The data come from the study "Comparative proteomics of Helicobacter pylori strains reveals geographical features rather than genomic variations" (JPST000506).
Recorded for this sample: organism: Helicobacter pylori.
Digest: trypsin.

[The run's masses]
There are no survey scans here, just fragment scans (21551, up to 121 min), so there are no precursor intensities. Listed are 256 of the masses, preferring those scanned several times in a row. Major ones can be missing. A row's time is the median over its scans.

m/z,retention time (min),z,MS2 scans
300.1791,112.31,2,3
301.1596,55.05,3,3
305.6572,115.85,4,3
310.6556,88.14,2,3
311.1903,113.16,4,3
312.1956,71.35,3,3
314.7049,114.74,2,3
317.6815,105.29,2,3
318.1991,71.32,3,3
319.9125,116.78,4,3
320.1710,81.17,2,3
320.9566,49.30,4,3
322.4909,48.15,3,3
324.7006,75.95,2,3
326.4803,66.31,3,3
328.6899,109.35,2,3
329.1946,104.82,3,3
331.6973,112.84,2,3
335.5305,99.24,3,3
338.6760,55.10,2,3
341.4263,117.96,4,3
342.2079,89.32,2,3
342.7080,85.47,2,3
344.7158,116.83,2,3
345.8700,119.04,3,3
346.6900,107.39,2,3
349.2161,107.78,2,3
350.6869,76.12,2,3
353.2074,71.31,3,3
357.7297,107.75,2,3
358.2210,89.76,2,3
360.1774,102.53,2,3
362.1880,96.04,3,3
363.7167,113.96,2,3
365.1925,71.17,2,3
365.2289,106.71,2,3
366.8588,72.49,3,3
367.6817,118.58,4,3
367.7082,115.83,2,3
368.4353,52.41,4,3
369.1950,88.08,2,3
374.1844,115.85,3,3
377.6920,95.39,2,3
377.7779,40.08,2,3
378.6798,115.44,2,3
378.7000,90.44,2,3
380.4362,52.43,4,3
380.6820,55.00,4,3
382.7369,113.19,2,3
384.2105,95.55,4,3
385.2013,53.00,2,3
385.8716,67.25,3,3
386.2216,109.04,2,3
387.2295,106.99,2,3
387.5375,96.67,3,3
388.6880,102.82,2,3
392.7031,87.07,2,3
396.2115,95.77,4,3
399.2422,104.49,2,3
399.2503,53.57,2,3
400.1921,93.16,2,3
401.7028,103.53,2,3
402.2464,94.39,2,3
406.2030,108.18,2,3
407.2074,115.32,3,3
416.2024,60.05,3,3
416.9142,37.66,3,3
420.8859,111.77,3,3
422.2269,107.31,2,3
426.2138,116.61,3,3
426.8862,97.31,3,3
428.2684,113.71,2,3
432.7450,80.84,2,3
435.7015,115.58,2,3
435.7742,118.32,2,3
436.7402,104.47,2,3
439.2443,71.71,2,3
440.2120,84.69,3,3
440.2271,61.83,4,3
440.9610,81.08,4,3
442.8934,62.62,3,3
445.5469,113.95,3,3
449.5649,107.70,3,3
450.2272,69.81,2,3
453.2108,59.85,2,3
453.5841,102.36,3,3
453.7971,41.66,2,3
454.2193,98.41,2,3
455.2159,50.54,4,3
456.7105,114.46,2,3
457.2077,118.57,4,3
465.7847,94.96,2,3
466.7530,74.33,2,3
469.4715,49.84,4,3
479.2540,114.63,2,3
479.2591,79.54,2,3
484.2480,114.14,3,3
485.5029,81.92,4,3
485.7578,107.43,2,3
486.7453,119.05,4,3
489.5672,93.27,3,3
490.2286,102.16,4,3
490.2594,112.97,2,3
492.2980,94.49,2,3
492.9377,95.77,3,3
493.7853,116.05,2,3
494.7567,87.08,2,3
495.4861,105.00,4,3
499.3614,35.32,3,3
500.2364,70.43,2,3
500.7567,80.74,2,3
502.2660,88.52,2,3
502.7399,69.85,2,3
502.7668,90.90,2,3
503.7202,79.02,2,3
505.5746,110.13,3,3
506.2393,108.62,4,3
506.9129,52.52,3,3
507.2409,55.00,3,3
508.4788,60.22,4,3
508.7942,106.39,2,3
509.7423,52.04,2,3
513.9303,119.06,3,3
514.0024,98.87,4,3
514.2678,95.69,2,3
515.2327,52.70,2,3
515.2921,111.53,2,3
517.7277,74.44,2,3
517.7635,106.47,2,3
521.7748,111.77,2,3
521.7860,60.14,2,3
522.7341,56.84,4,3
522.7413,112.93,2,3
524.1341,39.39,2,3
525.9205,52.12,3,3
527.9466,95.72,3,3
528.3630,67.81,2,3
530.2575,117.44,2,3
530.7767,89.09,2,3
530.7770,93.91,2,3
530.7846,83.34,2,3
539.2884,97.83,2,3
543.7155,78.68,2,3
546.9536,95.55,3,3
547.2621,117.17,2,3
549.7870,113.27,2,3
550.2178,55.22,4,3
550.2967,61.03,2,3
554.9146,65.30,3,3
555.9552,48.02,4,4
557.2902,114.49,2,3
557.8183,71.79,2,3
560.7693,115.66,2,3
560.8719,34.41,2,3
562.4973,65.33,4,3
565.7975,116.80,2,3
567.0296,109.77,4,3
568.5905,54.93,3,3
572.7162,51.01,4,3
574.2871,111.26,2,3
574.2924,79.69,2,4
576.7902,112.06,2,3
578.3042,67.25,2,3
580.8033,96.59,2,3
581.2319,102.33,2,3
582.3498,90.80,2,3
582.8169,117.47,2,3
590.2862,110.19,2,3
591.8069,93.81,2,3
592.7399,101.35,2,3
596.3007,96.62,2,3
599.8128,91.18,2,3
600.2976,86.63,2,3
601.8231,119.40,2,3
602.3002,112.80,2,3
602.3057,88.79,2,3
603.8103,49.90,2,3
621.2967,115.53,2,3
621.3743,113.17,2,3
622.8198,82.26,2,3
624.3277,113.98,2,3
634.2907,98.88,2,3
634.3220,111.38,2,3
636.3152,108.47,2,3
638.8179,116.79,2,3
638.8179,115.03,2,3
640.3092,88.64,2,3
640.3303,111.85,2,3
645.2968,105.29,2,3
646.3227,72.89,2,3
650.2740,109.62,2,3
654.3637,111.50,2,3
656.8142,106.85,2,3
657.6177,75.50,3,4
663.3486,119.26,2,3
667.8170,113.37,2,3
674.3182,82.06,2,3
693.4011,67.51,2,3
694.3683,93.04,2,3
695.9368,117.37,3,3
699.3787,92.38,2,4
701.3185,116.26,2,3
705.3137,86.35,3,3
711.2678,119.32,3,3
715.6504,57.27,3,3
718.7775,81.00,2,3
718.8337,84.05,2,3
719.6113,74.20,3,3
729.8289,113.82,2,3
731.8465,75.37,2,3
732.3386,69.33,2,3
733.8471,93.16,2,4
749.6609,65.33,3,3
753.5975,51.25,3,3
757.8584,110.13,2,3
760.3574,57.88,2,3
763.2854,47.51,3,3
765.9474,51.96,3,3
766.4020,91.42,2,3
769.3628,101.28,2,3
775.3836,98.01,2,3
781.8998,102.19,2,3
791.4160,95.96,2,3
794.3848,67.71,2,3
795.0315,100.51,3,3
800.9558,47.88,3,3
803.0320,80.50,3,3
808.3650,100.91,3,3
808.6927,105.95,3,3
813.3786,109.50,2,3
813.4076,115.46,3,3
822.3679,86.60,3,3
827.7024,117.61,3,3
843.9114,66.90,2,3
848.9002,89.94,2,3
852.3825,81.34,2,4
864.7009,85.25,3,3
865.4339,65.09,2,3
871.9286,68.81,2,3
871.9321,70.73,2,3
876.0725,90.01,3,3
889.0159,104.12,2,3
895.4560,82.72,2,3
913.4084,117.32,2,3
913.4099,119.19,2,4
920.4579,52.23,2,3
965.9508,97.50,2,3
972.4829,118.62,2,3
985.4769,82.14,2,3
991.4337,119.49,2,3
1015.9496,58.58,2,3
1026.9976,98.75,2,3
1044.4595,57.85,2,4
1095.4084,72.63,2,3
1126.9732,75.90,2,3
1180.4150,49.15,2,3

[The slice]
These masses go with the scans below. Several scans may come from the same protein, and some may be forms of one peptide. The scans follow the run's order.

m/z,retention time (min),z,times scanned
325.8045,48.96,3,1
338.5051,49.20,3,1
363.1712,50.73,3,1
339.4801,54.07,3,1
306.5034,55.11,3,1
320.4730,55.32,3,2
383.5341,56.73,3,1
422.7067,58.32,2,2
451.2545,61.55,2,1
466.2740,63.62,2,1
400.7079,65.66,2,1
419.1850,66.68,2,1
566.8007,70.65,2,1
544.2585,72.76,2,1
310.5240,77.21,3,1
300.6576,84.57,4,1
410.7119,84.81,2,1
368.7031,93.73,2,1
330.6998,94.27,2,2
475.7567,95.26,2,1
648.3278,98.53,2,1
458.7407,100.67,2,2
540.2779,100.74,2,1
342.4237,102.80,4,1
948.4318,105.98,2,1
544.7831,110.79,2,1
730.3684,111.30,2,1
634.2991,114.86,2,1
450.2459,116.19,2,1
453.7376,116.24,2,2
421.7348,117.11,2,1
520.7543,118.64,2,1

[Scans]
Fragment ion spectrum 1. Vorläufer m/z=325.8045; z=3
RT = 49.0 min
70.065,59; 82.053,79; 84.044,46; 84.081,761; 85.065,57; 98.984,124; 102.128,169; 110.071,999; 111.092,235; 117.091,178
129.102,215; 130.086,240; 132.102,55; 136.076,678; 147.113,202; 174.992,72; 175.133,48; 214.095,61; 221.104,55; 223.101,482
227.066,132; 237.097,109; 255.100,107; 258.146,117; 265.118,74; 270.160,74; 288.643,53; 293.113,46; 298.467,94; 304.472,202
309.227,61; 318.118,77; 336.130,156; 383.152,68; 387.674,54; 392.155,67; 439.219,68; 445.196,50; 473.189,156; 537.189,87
Explained peaks:
ion	m/z
y1 +K	147.113
y3 +YE	439.219
y4^2 +H	288.643
b4	537.189
y1-18	129.102
y1-17	130.086
y2-18	258.146
b2-64	221.104
b3-64	336.130
b4-64	473.189
prec-64^3	304.472
imm E-18	84.044
imm K-17	84.081
imm H	110.071
imm Y	136.076
Sequences that fit:
1) HM[Oxidation]DHYEK (confidence 0.95)
From: Neuraminyllactose-binding hemagglutinin (F7218_05985, A0A7K1P149)

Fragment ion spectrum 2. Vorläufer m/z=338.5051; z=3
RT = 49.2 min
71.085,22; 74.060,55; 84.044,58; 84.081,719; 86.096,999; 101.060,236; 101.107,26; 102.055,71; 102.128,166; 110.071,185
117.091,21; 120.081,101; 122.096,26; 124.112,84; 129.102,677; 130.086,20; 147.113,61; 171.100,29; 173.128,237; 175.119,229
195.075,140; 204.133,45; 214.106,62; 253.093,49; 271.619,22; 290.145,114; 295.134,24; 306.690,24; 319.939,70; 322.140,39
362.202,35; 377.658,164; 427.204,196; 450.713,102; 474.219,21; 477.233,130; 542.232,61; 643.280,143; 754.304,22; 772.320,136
Explained peaks:
ion	m/z
y1 +R	175.119
y2 +D	290.145
y3 +H	427.204
y3^2	214.106
y4 +D	542.232
y4^2	271.619
y5 +T	643.280
y5^2	322.140
y6 +E	772.320
y7^2 +K	450.713
y6-18	754.304
y6-18^2	377.658
DH internal	253.093
KETD internal	474.219
imm T	74.060
imm E-18	84.044
imm K-17	84.081
imm L/I	86.096
imm K	101.107
imm E	102.055
imm H	110.071
Sequences that fit:
1) IKETDHDR (confidence 0.99)
From: Neuraminyllactose-binding hemagglutinin (F7218_05985, A0A7K1P149)

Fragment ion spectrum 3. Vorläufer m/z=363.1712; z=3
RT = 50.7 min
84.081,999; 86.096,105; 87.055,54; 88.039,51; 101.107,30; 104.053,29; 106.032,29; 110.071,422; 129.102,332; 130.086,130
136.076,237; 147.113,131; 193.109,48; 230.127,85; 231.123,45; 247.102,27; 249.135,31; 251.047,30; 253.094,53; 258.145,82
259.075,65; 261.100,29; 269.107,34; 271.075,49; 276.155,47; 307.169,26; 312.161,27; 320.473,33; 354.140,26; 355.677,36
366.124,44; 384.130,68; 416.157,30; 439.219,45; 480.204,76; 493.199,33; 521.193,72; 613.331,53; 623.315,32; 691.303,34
Explained peaks:
ion	m/z
y1 +K	147.113
y2 +E	276.155
y3 +Y	439.219
y5 +DH	691.303
y7^2 +HM	480.204
y7^3	320.473
y1-18	129.102
y1-17	130.086
y2-18	258.145
b2-17	249.135
a1	101.107
DHY internal	416.157
HMDH internal	521.193
imm K-17	84.081
imm D	88.039
imm M	104.053
imm H	110.071
imm Y	136.076
Sequences that fit:
1) KHMDHYEK (confidence 0.99)
From: Neuraminyllactose-binding hemagglutinin (F7218_05985, A0A7K1P149)

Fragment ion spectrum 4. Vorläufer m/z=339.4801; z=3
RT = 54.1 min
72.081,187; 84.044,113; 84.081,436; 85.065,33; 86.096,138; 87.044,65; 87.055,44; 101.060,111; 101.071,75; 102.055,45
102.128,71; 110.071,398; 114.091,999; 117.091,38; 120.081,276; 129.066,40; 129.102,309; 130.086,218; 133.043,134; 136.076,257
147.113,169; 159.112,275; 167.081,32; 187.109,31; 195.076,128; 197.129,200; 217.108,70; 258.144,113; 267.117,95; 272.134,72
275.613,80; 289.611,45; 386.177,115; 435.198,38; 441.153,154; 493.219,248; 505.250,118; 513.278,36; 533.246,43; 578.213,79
Explained peaks:
ion	m/z
y1 +K	147.113
b3 +[Carbamidomethyl]-HMD	441.153
b4 +H	578.213
b4^2	289.611
y1-18	129.102
y1-17	130.086
y2-18	258.144
imm E-18	84.044
imm K-17	84.081
imm E	102.055
imm H	110.071
imm Y	136.076
Sequences that fit:
1) [Carbamidomethyl]-HMDHYEK (confidence 0.25)
2) H[Carbamidomethyl]MDHYEK (confidence 0.05)
3) other (confidence 0.70)
These differ only in where the modification sits.
From: Neuraminyllactose-binding hemagglutinin (F7218_05985, A0A7K1P149), if the peptide is right

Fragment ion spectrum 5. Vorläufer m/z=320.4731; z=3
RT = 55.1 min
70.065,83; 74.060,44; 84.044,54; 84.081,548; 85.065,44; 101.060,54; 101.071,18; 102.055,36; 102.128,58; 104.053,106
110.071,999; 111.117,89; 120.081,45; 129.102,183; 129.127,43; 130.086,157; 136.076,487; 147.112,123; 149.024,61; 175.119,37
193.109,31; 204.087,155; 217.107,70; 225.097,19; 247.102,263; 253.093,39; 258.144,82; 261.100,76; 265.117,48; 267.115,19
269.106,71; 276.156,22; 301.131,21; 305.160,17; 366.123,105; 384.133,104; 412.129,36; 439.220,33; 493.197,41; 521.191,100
Against scan 1, the neutral mass is about 15.99 Da lighter. Recurring here: scan 1's y1 and y3. Moved by the same mass: scan 1's b4 to 521.191.
Explained peaks:
ion	m/z
y1 +K	147.112
y1^2	74.060
y2 +E	276.156
y3 +Y	439.220
b2 +HM	269.106
b3 +D	384.133
b4 +H	521.191
b4^2	261.100
y1-18	129.102
y1-17	130.086
y2-18	258.144
b3-18	366.123
a4	493.197
DH-28 internal	225.097
DH internal	253.093
HY internal	301.131
imm E-18	84.044
imm K-17	84.081
imm E	102.055
imm M	104.053
imm H	110.071
imm Y	136.076
Sequences that fit:
1) HMDHYEK (confidence 0.98)
From: Neuraminyllactose-binding hemagglutinin (F7218_05985, A0A7K1P149)

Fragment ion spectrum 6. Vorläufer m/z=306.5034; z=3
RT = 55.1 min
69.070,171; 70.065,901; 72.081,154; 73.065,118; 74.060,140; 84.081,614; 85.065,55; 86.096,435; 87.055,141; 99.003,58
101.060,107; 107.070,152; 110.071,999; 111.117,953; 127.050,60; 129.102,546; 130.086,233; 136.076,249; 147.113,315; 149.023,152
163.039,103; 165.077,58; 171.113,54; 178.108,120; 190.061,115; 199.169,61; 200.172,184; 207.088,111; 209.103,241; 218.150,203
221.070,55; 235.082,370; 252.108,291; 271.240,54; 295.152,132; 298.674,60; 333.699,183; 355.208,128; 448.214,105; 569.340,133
Explained peaks:
ion	m/z
y1 +K	147.113
y1^2	74.060
y2 +A	218.150
y3 +H	355.208
y3^2	178.108
y5 +TL	569.340
y6^2 +P	333.699
b2 +NH	252.108
y1-18	129.102
y1-17	130.086
b2-17	235.082
a1	87.055
HA internal	209.103
imm P	70.065
imm K-17	84.081
imm L/I	86.096
imm H	110.071
Sequences that fit:
1) NHPTLHAK (confidence 0.95)
From: Polyprenyl synthetase family protein (F7218_04520, A0A7K1P0C9)

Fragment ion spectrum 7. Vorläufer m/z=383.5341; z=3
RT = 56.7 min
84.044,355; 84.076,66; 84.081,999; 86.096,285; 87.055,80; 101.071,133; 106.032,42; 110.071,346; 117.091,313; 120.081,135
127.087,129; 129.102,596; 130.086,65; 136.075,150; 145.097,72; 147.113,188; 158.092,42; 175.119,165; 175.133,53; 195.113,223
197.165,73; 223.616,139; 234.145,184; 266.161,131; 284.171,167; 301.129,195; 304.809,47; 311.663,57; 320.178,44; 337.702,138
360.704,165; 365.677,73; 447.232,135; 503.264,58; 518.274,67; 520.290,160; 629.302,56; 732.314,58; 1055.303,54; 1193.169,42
Explained peaks:
ion	m/z
y1 +K	147.113
y2 +H	284.171
y3 +Y	447.232
y4 +A	518.274
b3^2 +KIM[Oxidation]	195.113
b4 +N	503.264
y1-18	129.102
y1-17	130.086
y2-18	266.161
y5-17	629.302
imm Q-17	84.044
imm K-17	84.081
imm L/I	86.096
imm N	87.055
imm Q	101.071
imm H	110.071
imm Y	136.075
Sequences that fit:
1) KIM[Oxidation]NQAYHK (confidence 0.99)
From: Neuraminyllactose-binding hemagglutinin (F7218_05985, A0A7K1P149)

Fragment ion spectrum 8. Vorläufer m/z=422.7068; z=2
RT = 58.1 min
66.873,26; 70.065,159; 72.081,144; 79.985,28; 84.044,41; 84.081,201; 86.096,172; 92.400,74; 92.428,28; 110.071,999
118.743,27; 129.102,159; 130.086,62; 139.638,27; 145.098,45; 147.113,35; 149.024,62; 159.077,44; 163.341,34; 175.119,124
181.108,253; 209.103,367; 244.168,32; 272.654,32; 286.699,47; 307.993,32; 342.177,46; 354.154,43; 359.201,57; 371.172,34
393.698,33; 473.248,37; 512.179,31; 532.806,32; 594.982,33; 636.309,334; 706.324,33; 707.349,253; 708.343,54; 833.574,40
Explained peaks:
ion	m/z
y1 +R	175.119
y3 +PS	359.201
y4 +N	473.248
y5 +Y	636.309
y6 +A	707.349
b2 +HA	209.103
y3-17	342.177
b3-18	354.154
a2	181.108
imm P	70.065
imm H	110.071
Sequences that fit:
1) HAYNPSR (confidence 0.98)
From: a variant or close relative of phosphoglycolate phosphatase (C2R92_05070, A0A2T6SQZ3)

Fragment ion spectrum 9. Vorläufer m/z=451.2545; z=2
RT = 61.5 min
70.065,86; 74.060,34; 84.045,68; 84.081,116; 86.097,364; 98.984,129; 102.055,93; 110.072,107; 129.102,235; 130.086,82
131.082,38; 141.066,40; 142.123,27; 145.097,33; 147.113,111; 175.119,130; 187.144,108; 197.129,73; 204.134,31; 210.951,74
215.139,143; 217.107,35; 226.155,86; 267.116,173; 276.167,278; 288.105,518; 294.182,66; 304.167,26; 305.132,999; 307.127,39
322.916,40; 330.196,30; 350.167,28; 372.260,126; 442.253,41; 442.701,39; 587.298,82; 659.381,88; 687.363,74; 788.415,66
Explained peaks: no ion series assigned
Sequences that fit: unknown

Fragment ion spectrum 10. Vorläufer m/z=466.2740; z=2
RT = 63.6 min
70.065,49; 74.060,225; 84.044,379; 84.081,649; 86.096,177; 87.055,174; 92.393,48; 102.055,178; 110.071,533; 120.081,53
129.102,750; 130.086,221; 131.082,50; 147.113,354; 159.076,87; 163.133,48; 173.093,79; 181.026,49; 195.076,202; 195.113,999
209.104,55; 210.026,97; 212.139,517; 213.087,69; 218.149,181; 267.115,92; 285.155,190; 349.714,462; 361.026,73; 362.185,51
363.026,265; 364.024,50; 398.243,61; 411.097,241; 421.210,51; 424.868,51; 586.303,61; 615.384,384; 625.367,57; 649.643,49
Explained peaks: no ion series assigned
Sequences that fit: unknown

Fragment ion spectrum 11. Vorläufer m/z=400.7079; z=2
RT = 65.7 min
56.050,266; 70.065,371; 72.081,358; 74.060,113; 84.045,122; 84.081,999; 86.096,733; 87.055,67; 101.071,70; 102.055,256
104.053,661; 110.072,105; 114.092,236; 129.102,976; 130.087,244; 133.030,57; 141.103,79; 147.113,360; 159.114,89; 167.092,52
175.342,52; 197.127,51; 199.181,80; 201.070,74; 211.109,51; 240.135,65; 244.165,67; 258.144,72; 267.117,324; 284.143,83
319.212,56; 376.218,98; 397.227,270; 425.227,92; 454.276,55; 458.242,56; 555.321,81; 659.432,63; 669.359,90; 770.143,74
Explained peaks: no ion series assigned
Sequences that fit: none found

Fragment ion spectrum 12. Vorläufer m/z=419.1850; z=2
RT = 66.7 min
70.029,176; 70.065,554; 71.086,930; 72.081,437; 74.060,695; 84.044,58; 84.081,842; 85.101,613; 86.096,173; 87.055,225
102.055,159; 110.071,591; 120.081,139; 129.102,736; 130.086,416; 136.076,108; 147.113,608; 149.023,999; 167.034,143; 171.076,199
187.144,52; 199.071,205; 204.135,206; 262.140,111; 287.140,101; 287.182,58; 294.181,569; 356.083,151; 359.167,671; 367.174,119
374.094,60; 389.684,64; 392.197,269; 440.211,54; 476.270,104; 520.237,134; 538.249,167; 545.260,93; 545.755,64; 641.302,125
Explained peaks:
ion	m/z
y1 +K	147.113
y2 +F	294.181
y1-18	129.102
y1-17	130.086
a1	84.044
a2	199.071
imm T	74.060
imm K-17	84.081
imm E	102.055
imm F	120.081
Sequences that fit:
1) [Gln->pyro-Glu]-QDTESFK (confidence 0.30)
2) other (confidence 0.70)
From: Restriction endonuclease (C2842_00285, A0AAC8SAS6), if the peptide is right

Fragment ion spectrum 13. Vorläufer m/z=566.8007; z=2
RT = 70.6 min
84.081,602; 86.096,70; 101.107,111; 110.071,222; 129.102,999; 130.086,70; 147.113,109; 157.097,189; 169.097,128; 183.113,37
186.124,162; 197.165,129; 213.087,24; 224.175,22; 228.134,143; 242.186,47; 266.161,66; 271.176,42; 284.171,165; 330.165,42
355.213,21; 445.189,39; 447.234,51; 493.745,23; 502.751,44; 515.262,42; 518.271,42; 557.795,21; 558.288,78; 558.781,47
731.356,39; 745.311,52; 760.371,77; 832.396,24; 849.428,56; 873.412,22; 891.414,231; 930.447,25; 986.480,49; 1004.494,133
Compared with scan 7, this peptide measures about 15.99 Da lighter. Recurring here: scan 7's y1, y2, y3 and y4.
Explained peaks:
ion	m/z
y1 +K	147.113
y2 +H	284.171
y3 +Y	447.234
y4 +A	518.271
y6 +NQ	760.371
y7 +M	891.414
y8 +I	1004.494
y8^2	502.751
b2 +KI	242.186
b7	849.428
b8 +H	986.480
b8^2	493.745
y1-18	129.102
y1-17	130.086
y2-18	266.161
b2-18	224.175
b3-18	355.213
b7-17	832.396
a1	101.107
prec-18^2	557.795
prec-17^2	558.288
MNQA internal	445.189
imm K-17	84.081
imm L/I	86.096
imm H	110.071
Sequences that fit:
1) KIMNQAYHK (confidence 0.99)
From: Neuraminyllactose-binding hemagglutinin (F7218_05985, A0A7K1P149)

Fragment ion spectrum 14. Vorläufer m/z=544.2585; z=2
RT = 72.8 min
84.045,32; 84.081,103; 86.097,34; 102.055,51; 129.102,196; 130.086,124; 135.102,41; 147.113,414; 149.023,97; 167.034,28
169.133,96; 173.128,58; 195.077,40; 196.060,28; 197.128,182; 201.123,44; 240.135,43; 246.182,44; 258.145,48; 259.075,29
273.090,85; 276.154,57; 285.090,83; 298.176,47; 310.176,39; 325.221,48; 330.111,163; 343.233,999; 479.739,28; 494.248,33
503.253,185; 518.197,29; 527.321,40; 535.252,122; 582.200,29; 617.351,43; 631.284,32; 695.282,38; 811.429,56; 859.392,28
Explained peaks:
ion	m/z
y1 +K	147.113
y2 +E	276.154
y5 +EIV	617.351
y7 +GH	811.429
y8^2 +M[Oxidation]	479.739
y1-18	129.102
y1-17	130.086
y2-18	258.145
b2-18	259.075
b5-18	582.200
b6-18	695.282
a1	102.055
prec-18^2	535.252
imm E-18	84.045
imm K-17	84.081
imm L/I	86.097
Sequences that fit:
1) EM[Oxidation]GHEIVEK (confidence 0.99)
From: Glutamyl-tRNA(Gln) amidotransferase subunit A (gatA, P56114)

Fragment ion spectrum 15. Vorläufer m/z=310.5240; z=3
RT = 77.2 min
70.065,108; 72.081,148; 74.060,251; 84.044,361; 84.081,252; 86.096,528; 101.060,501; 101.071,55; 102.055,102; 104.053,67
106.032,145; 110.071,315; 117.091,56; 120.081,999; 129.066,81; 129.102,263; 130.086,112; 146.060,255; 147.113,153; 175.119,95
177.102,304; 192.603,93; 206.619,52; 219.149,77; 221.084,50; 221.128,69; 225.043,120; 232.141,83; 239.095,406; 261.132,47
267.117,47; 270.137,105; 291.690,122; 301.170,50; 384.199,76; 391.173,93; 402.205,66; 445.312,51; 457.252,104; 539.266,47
Explained peaks: no ion series assigned
Sequences that fit: not identified

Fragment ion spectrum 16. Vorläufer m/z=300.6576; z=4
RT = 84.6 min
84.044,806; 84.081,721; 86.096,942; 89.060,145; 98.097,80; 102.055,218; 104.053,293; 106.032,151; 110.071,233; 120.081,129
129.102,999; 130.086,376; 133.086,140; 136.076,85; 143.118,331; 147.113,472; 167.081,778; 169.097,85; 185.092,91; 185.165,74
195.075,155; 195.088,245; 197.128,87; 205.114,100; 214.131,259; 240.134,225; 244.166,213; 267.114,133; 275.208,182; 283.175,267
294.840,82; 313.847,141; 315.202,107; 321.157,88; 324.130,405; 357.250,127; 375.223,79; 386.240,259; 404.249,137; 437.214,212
Explained peaks:
ion	m/z
y1 +K	147.113
y2 +K	275.208
y3 +E	404.249
y7^3	294.840
y8^3 +G	313.847
y1-18	129.102
y1-17	130.086
y3-18	386.240
a1	102.055
GHE internal	324.130
GHEI internal	437.214
imm E-18	84.044
imm K-17	84.081
imm L/I	86.096
imm M	104.053
imm H	110.071
Sequences that fit:
1) EMGHEIVEKK (confidence 0.90)
From: Glutamyl-tRNA(Gln) amidotransferase subunit A (gatA, P56114)

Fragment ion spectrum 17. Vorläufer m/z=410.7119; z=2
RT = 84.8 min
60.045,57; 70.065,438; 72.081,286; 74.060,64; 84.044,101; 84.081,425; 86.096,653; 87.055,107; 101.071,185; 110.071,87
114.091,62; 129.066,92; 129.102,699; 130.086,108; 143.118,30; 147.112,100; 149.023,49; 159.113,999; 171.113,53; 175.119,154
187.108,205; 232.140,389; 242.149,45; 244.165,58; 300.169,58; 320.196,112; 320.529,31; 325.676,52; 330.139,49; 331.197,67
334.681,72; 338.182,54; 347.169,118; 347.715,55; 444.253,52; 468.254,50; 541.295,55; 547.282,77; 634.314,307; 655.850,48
Explained peaks:
ion	m/z
y1 +R	175.119
y2 +G	232.140
y3 +N[Deamidated]	347.169
y5 +SL	547.282
y6 +S	634.314
b2 +SV	187.108
y3-17	330.139
a1	60.045
a2	159.113
imm V	72.081
imm L/I	86.096
Sequences that fit:
1) SVSSLN[Deamidated]GR (confidence 0.99)
From: Glycosyltransferase family 8 protein (HG562_07010, A0AAE7P8X3)

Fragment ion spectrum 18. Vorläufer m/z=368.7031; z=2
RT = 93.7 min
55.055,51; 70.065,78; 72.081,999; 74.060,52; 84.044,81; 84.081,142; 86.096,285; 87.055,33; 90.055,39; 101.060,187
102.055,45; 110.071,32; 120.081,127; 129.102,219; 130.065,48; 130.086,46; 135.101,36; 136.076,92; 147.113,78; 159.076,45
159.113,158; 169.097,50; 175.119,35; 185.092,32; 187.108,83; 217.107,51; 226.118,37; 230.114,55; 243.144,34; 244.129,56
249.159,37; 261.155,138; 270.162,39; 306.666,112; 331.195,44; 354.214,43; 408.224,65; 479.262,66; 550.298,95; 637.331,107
Explained peaks:
ion	m/z
y1 +K	147.113
y2 +N	261.155
y3 +F	408.224
y4 +A	479.262
y5 +A	550.298
y6 +S	637.331
b2 +VS	187.108
y1-18	129.102
y1-17	130.086
y2-18	243.144
y2-17	244.129
b2-18	169.097
a2	159.113
SA internal	159.076
SAA internal	230.114
imm V	72.081
imm K-17	84.081
imm N	87.055
imm F	120.081
Sequences that fit:
1) VSAAFNK (confidence 0.98)
From: Peptidase M23 (AA973_06495, A0A1A9HA22)

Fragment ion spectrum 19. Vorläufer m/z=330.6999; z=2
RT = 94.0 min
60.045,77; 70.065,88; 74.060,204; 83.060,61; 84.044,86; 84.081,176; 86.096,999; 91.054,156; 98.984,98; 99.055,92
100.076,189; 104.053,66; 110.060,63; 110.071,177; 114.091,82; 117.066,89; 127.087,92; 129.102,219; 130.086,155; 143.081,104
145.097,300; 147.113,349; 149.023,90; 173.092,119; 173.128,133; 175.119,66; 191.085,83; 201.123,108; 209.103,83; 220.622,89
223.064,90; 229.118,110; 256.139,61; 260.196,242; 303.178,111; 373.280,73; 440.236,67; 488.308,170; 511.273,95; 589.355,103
Explained peaks: no ion series assigned
Sequences that fit: unknown

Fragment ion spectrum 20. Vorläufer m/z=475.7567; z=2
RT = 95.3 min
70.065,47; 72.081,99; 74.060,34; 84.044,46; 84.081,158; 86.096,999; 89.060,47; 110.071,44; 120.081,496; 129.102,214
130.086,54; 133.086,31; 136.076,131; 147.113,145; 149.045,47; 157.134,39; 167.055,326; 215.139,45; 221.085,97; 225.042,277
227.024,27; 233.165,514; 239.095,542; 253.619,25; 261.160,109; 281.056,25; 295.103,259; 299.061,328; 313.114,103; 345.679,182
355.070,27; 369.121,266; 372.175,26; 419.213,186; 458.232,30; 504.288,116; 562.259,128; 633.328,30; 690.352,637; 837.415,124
Explained peaks:
ion	m/z
y1 +K	147.113
y4 +NSR	504.288
y5 +E	633.328
y6 +G	690.352
y6^2	345.679
y7 +F	837.415
y7^2	419.213
b2 +LF	261.160
y1-18	129.102
y1-17	130.086
a2	233.165
imm E-18	84.044
imm K-17	84.081
imm L/I	86.096
imm F	120.081
Sequences that fit:
1) LFGENSRK (confidence 0.85)
2) other (confidence 0.15)
From: ABC transporter ATP-binding protein (HG562_05910, A0AAE7TRM7)

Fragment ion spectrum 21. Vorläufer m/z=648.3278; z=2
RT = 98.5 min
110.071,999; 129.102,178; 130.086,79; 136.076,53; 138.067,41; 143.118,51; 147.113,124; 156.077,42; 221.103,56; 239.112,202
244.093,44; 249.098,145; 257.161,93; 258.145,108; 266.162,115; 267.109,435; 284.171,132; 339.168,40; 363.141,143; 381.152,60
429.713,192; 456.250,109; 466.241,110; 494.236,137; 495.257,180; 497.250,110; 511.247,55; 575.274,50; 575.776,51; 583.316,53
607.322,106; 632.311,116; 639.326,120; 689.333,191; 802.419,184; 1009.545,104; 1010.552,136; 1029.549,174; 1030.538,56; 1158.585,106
Explained peaks:
ion	m/z
y1 +K	147.113
y4 +GYQ	495.257
y5 +H	632.311
y6 +G	689.333
y7 +I	802.419
y9 +NI	1029.549
y10 +E	1158.585
b2 +HE	267.109
b3 +N	381.152
b4 +I	494.236
b5 +I	607.322
b8^2 +GHG	429.713
b9^2 +Y	511.247
b10^2 +Q	575.274
y1-18	129.102
y1-17	130.086
y2-18	257.161
y2-17	258.145
b2-18	249.098
b3-18	363.141
a2	239.112
a4	466.241
prec-18^2	639.326
EN internal	244.093
imm H	110.071
imm Y	136.076
b10^2 isotope	575.776
Sequences that fit:
1) HENIIGHGYQK (confidence 0.99)
From: a variant or close relative of Malate:quinone oxidoreductase (mqo, O24913)

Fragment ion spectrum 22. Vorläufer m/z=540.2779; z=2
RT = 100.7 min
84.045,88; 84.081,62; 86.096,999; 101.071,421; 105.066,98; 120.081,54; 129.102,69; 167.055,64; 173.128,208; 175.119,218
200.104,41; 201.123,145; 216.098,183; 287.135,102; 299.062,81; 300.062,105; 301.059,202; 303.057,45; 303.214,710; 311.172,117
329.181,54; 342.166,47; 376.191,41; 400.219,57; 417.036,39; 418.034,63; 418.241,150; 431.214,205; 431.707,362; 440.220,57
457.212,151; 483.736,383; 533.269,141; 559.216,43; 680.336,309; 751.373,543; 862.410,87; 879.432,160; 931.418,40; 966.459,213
Explained peaks:
ion	m/z
y1 +R	175.119
y2 +K	303.214
y3 +D	418.241
y4 +D	533.269
y5 +F	680.336
y6 +A	751.373
y6^2	376.191
y7 +Q	879.432
y7^2	440.220
y8 +S	966.459
y8^2	483.736
b2 +IS	201.123
b3 +Q	329.181
b4 +A	400.219
y7-17	862.410
y7-18^2	431.214
y7-17^2	431.707
b3-18	311.172
a2	173.128
QA internal	200.104
SQ internal	216.098
SQA internal	287.135
imm Q-17	84.045
imm K-17	84.081
imm L/I	86.096
imm Q	101.071
imm F	120.081
Sequences that fit:
1) ISQAFDDKR (confidence 0.99)
From: R4 protein (RGC53_06980, A0AAW8XEC0)

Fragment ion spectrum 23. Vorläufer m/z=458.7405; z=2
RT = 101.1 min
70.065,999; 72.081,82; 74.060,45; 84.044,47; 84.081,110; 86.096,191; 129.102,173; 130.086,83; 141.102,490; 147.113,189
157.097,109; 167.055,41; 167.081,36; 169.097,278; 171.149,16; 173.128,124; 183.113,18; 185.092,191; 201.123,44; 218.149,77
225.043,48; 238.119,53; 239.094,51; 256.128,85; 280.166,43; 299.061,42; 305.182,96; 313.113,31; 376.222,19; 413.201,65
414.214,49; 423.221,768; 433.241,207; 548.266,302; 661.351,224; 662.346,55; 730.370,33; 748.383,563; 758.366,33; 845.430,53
Explained peaks:
ion	m/z
y1 +K	147.113
y2 +A	218.149
y3 +S	305.182
y4 +A	376.222
y5 +G	433.241
y6 +N[Deamidated]	548.266
y7 +L	661.351
y8 +S	748.383
y9 +P	845.430
y9^2	423.221
b2 +AP	169.097
b3 +S	256.128
y1-18	129.102
y1-17	130.086
y2-17	201.123
y8-18	730.370
y9-18^2	414.214
b3-18	238.119
a2	141.102
PS-28 internal	157.097
PS-18 internal	167.081
PS internal	185.092
PSLN[Deamidated] internal	413.201
imm P	70.065
imm K-17	84.081
imm L/I	86.096
Sequences that fit:
1) APSLN[Deamidated]GASAK (confidence 0.99)
From: Glutamyl-tRNA(Gln) amidotransferase subunit A (gatA, P56114)

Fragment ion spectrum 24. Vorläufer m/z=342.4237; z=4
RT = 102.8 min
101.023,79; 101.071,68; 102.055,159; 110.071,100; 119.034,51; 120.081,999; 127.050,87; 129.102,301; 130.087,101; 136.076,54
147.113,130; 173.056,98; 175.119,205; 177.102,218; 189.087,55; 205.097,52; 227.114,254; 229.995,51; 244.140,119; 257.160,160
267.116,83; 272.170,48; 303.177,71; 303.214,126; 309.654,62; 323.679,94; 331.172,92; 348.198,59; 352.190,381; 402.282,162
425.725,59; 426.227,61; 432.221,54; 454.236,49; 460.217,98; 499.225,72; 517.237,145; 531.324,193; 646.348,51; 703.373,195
Explained peaks:
ion	m/z
y1 +R	175.119
y2 +K	303.214
y3 +V	402.282
y4 +E	531.324
y5 +D	646.348
y5^2	323.679
y6 +G	703.373
y6^2	352.190
y7^2 +F	425.725
y8^2 +G	454.236
b2 +SR	244.140
b3 +S	331.172
b4 +E	460.217
b5 +G	517.237
y4-18^2	257.160
b2-17	227.114
b5-18	499.225
a3	303.177
a4	432.221
GD internal	173.056
GF-28 internal	177.102
GF internal	205.097
imm E	102.055
imm F	120.081
y7^2 isotope	426.227
Sequences that fit:
1) SRSEGFGDEVKR (confidence 0.99)
From: Glutamyl-tRNA(Gln) amidotransferase subunit A (gatA, P56114)

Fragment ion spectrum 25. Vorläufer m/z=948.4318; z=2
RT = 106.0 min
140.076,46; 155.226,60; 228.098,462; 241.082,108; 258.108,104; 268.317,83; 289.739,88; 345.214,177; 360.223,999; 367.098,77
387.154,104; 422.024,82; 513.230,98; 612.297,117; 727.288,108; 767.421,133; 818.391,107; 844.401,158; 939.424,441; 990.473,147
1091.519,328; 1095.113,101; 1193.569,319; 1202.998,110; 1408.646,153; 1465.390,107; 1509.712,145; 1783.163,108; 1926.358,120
Explained peaks:
ion	m/z
y3 +PTK	345.214
y7	818.391
y9 +TA	990.473
y10 +T	1091.519
b2 +QE	258.108
b3 +E	387.154
b2-17	241.082
prec-17^2	939.424
Sequences that fit:
1) QEETNTTTTATEENPTK with an M+1 precursor (confidence 0.85)
2) other (confidence 0.15)
From: SH3 domain-containing protein (F7218_03900, A0A7K1P005)

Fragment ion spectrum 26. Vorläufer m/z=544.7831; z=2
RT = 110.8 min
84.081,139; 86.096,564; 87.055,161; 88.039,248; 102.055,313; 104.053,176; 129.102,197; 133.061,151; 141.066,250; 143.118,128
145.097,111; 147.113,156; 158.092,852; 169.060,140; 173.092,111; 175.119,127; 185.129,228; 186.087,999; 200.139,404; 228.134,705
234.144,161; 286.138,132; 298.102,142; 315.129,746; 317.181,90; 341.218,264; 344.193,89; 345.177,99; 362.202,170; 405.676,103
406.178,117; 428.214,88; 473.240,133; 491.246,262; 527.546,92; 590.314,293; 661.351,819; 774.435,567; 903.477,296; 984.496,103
Explained peaks:
ion	m/z
y1 +K	147.113
y2 +S	234.144
y3 +Q	362.202
y4 +E	491.246
y5 +V	590.314
y6 +A	661.351
y7 +I	774.435
y8 +E	903.477
b2 +NA	186.087
b3 +E	315.129
b4 +I	428.214
y1-18	129.102
y3-18	344.193
y3-17	345.177
y4-18	473.240
b2-17	169.060
b3-17	298.102
a1	87.055
a2	158.092
IA internal	185.129
imm K-17	84.081
imm L/I	86.096
imm E	102.055
Sequences that fit:
1) NAEIAVEQSK (confidence 0.99)
From: Outer membrane protein (C2842_00145, A0AAC8MZ80)

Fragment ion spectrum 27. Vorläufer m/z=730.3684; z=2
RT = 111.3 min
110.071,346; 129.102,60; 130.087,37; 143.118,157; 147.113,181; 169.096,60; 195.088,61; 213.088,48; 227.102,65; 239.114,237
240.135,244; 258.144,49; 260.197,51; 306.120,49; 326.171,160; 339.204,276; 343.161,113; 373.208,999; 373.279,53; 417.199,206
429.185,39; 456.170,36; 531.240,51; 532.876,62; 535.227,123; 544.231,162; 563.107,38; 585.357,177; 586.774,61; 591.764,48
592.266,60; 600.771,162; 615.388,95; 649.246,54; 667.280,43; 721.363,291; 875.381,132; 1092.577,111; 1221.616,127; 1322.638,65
Explained peaks: no ion series assigned
Sequences that fit: unidentified

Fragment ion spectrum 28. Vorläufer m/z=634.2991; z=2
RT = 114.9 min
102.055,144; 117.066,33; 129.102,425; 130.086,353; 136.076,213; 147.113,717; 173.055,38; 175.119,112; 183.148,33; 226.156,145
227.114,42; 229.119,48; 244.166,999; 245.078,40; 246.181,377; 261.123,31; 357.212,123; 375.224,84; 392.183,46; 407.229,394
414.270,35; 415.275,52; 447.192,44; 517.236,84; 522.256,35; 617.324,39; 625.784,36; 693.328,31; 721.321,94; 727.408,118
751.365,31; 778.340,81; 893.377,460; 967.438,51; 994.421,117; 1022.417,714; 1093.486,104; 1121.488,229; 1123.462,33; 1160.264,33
Explained peaks:
ion	m/z
y1 +K	147.113
y2 +V	246.181
y3 +E	375.224
y7	751.365
y9 +SE	967.438
b4	517.236
b6 +GF	721.321
b8 +GD	893.377
b8^2	447.192
b9 +E	1022.417
b10 +V	1121.488
y1-18	129.102
y1-17	130.086
y3-18	357.212
a1	117.066
a6	693.328
a9	994.421
a10	1093.486
prec-17^2	625.784
GD internal	173.055
EV internal	229.119
DE internal	245.078
imm E	102.055
Sequences that fit:
1) [Carbamidomethyl]-SRSEGFGDEVK (confidence 0.50)
2) SRSE[Carbamidomethyl]GFGDEVK (confidence 0.10)
3) other (confidence 0.40)
These differ only in where the modification sits.
From: Glutamyl-tRNA(Gln) amidotransferase subunit A (gatA, P56114), if the peptide is right

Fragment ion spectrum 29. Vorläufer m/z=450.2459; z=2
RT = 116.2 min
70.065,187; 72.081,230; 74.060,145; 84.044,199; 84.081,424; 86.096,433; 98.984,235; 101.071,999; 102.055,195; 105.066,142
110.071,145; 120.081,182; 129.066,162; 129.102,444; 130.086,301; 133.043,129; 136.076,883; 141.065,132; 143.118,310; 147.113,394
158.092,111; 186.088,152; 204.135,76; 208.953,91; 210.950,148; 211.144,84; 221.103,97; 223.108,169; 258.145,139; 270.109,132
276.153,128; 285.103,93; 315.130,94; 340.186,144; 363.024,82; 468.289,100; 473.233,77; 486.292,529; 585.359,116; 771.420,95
Explained peaks:
ion	m/z
y1 +K	147.113
y2 +E	276.153
y4 +PL	486.292
y5 +V	585.359
y7 +GE	771.420
b1 +[Carbamidomethyl]-A	129.066
b2 +G	186.088
b3 +E	315.130
y1-18	129.102
y1-17	130.086
y2-18	258.145
a1	101.071
a2	158.092
PL internal	211.144
PLE internal	340.186
imm P	70.065
imm V	72.081
imm E-18	84.044
imm K-17	84.081
imm L/I	86.096
imm E	102.055
Sequences that fit:
1) [Carbamidomethyl]-AGEVPLEK (confidence 0.80)
2) AGE[Carbamidomethyl]VPLEK (confidence 0.05)
These differ only in where the modification sits.
From: a variant or close relative of Methionine--tRNA ligase (metG, P56127)

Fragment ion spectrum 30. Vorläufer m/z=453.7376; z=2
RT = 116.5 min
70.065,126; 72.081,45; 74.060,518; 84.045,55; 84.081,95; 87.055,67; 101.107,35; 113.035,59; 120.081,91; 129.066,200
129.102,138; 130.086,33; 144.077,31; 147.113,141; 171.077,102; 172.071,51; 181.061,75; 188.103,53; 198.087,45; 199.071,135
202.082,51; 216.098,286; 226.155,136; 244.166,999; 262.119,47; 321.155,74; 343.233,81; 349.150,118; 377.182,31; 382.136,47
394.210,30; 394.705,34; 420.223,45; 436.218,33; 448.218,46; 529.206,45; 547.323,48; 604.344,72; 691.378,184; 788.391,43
Explained peaks:
ion	m/z
y1 +K	147.113
y2 +P	244.166
y3 +V	343.233
y5 +GF	547.323
y6 +G	604.344
y7 +S	691.378
b2 +TN	216.098
y1-18	129.102
y1-17	130.086
y2-18	226.155
y8-17	788.391
y8-18^2	394.210
b2-18	198.087
b2-17	199.071
a1	74.060
a2	188.103
NS internal	202.082
GGF internal	262.119
SGGF internal	349.150
imm P	70.065
imm V	72.081
imm K-17	84.081
imm N	87.055
imm K	101.107
imm F	120.081
Sequences that fit:
1) TNSGGFVPK (confidence 0.99)
From: Neuraminyllactose-binding hemagglutinin (F7218_05985, A0A7K1P149)

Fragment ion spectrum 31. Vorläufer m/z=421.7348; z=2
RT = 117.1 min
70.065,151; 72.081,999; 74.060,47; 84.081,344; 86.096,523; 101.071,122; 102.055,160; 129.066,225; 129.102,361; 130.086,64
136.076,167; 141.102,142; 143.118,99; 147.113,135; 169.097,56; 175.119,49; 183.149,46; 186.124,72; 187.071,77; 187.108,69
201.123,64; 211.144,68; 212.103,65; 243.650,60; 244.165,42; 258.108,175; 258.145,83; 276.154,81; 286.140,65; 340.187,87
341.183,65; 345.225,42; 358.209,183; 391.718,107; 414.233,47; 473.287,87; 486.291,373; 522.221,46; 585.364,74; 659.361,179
Explained peaks:
ion	m/z
y1 +K	147.113
y2 +E	276.154
y4 +PL	486.291
y4^2	243.650
y5 +V	585.364
b2 +AG	129.066
b3 +E	258.108
y1-18	129.102
y1-17	130.086
y2-18	258.145
a2	101.071
PL-28 internal	183.149
GE internal	187.071
PL internal	211.144
GEV internal	286.140
PLE internal	340.187
imm P	70.065
imm V	72.081
imm K-17	84.081
imm L/I	86.096
imm E	102.055
Sequences that fit:
1) AGEVPLEK (confidence 0.99)
From: a variant or close relative of Methionine--tRNA ligase (metG, P56127)

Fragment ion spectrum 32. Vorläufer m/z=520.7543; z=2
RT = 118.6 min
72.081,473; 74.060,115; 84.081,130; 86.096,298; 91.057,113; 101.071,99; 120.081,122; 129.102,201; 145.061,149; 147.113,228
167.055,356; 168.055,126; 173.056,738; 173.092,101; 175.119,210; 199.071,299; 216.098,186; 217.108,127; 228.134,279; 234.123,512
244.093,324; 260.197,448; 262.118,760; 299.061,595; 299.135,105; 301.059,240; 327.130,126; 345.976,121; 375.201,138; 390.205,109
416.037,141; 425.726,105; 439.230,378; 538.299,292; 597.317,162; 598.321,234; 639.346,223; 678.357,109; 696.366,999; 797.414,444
Explained peaks:
ion	m/z
y1 +R	175.119
y3 +YT	439.230
y4 +V	538.299
y5 +T	639.346
y6 +G	696.366
y7 +T	797.414
b2 +N[Deamidated]G	173.056
b3 +A	244.093
y6-18	678.357
y7-18^2	390.205
y8-18^2	425.726
b4-18	327.130
a2	145.061
a3	216.098
AT internal	173.092
imm V	72.081
imm T	74.060
Sequences that fit:
1) N[Deamidated]GATGTVYTR (confidence 0.98)
From: Replicative DNA helicase DnaB (dnaB, O25916)

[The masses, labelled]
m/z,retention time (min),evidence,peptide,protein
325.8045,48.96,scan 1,HM[Oxidation]DHYEK,Neuraminyllactose-binding hemagglutinin (A0A7K1P149)
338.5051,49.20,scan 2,IKETDHDR,Neuraminyllactose-binding hemagglutinin (A0A7K1P149)
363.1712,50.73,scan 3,KHMDHYEK,Neuraminyllactose-binding hemagglutinin (A0A7K1P149)
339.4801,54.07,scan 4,[Carbamidomethyl]-HMDHYEK (only a guess),"Neuraminyllactose-binding hemagglutinin (A0A7K1P149), if the peptide is right"
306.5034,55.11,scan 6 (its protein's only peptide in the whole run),NHPTLHAK,Polyprenyl synthetase family protein (A0A7K1P0C9) (rests on one peptide)
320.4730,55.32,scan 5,HMDHYEK,Neuraminyllactose-binding hemagglutinin (A0A7K1P149)
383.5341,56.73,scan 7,KIM[Oxidation]NQAYHK,Neuraminyllactose-binding hemagglutinin (A0A7K1P149)
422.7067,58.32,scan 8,HAYNPSR,a variant or close relative of phosphoglycolate phosphatase (A0A2T6SQZ3)
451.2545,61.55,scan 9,unlabelled,-
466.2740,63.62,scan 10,unlabelled,-
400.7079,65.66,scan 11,unlabelled,-
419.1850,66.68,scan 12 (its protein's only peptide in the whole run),[Gln->pyro-Glu]-QDTESFK (only a guess),"Restriction endonuclease (A0AAC8SAS6), if the peptide is right (rests on one peptide)"
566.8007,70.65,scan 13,KIMNQAYHK,Neuraminyllactose-binding hemagglutinin (A0A7K1P149)
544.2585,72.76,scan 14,EM[Oxidation]GHEIVEK,gatA
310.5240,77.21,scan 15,unlabelled,-
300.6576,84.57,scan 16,EMGHEIVEKK,gatA
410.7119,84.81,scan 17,SVSSLN[Deamidated]GR,Glycosyltransferase family 8 protein (A0AAE7P8X3)
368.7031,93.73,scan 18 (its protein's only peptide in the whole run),VSAAFNK,Peptidase M23 (A0A1A9HA22) (rests on one peptide)
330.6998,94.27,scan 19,unlabelled,-
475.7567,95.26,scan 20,LFGENSRK,ABC transporter ATP-binding protein (A0AAE7TRM7)
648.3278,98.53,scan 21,HENIIGHGYQK,a variant or close relative of mqo
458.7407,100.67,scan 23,APSLN[Deamidated]GASAK,gatA
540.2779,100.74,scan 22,ISQAFDDKR,R4 protein (A0AAW8XEC0)
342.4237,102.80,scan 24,SRSEGFGDEVKR,gatA
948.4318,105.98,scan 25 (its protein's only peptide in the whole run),QEETNTTTTATEENPTK with an M+1 precursor,SH3 domain-containing protein (A0A7K1P005) (rests on one peptide)
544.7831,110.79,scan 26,NAEIAVEQSK,Outer membrane protein (A0AAC8MZ80)
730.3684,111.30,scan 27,unlabelled,-
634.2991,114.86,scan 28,[Carbamidomethyl]-SRSEGFGDEVK (uncertain),"gatA, if the peptide is right"
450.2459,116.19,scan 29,[Carbamidomethyl]-AGEVPLEK (site uncertain),a variant or close relative of metG
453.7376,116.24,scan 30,TNSGGFVPK,Neuraminyllactose-binding hemagglutinin (A0A7K1P149)
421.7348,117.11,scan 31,AGEVPLEK,a variant or close relative of metG
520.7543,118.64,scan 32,N[Deamidated]GATGTVYTR,dnaB

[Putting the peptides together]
- Scans 1, 2, 3, 5, 7, 13 and 30: 5 peptides of Neuraminyllactose-binding hemagglutinin (F7218_05985, A0A7K1P149). These scans cover residues 188-196, 202-209, 213-221 and 233-240 of its 249 residues. Scan 4 may belong here too.
- Scans 14, 16, 23 and 24: 4 peptides of Glutamyl-tRNA(Gln) amidotransferase subunit A (gatA, P56114). These scans cover residues 37-46, 261-270 and 318-329 of its 453 residues. Scan 28 may belong here too.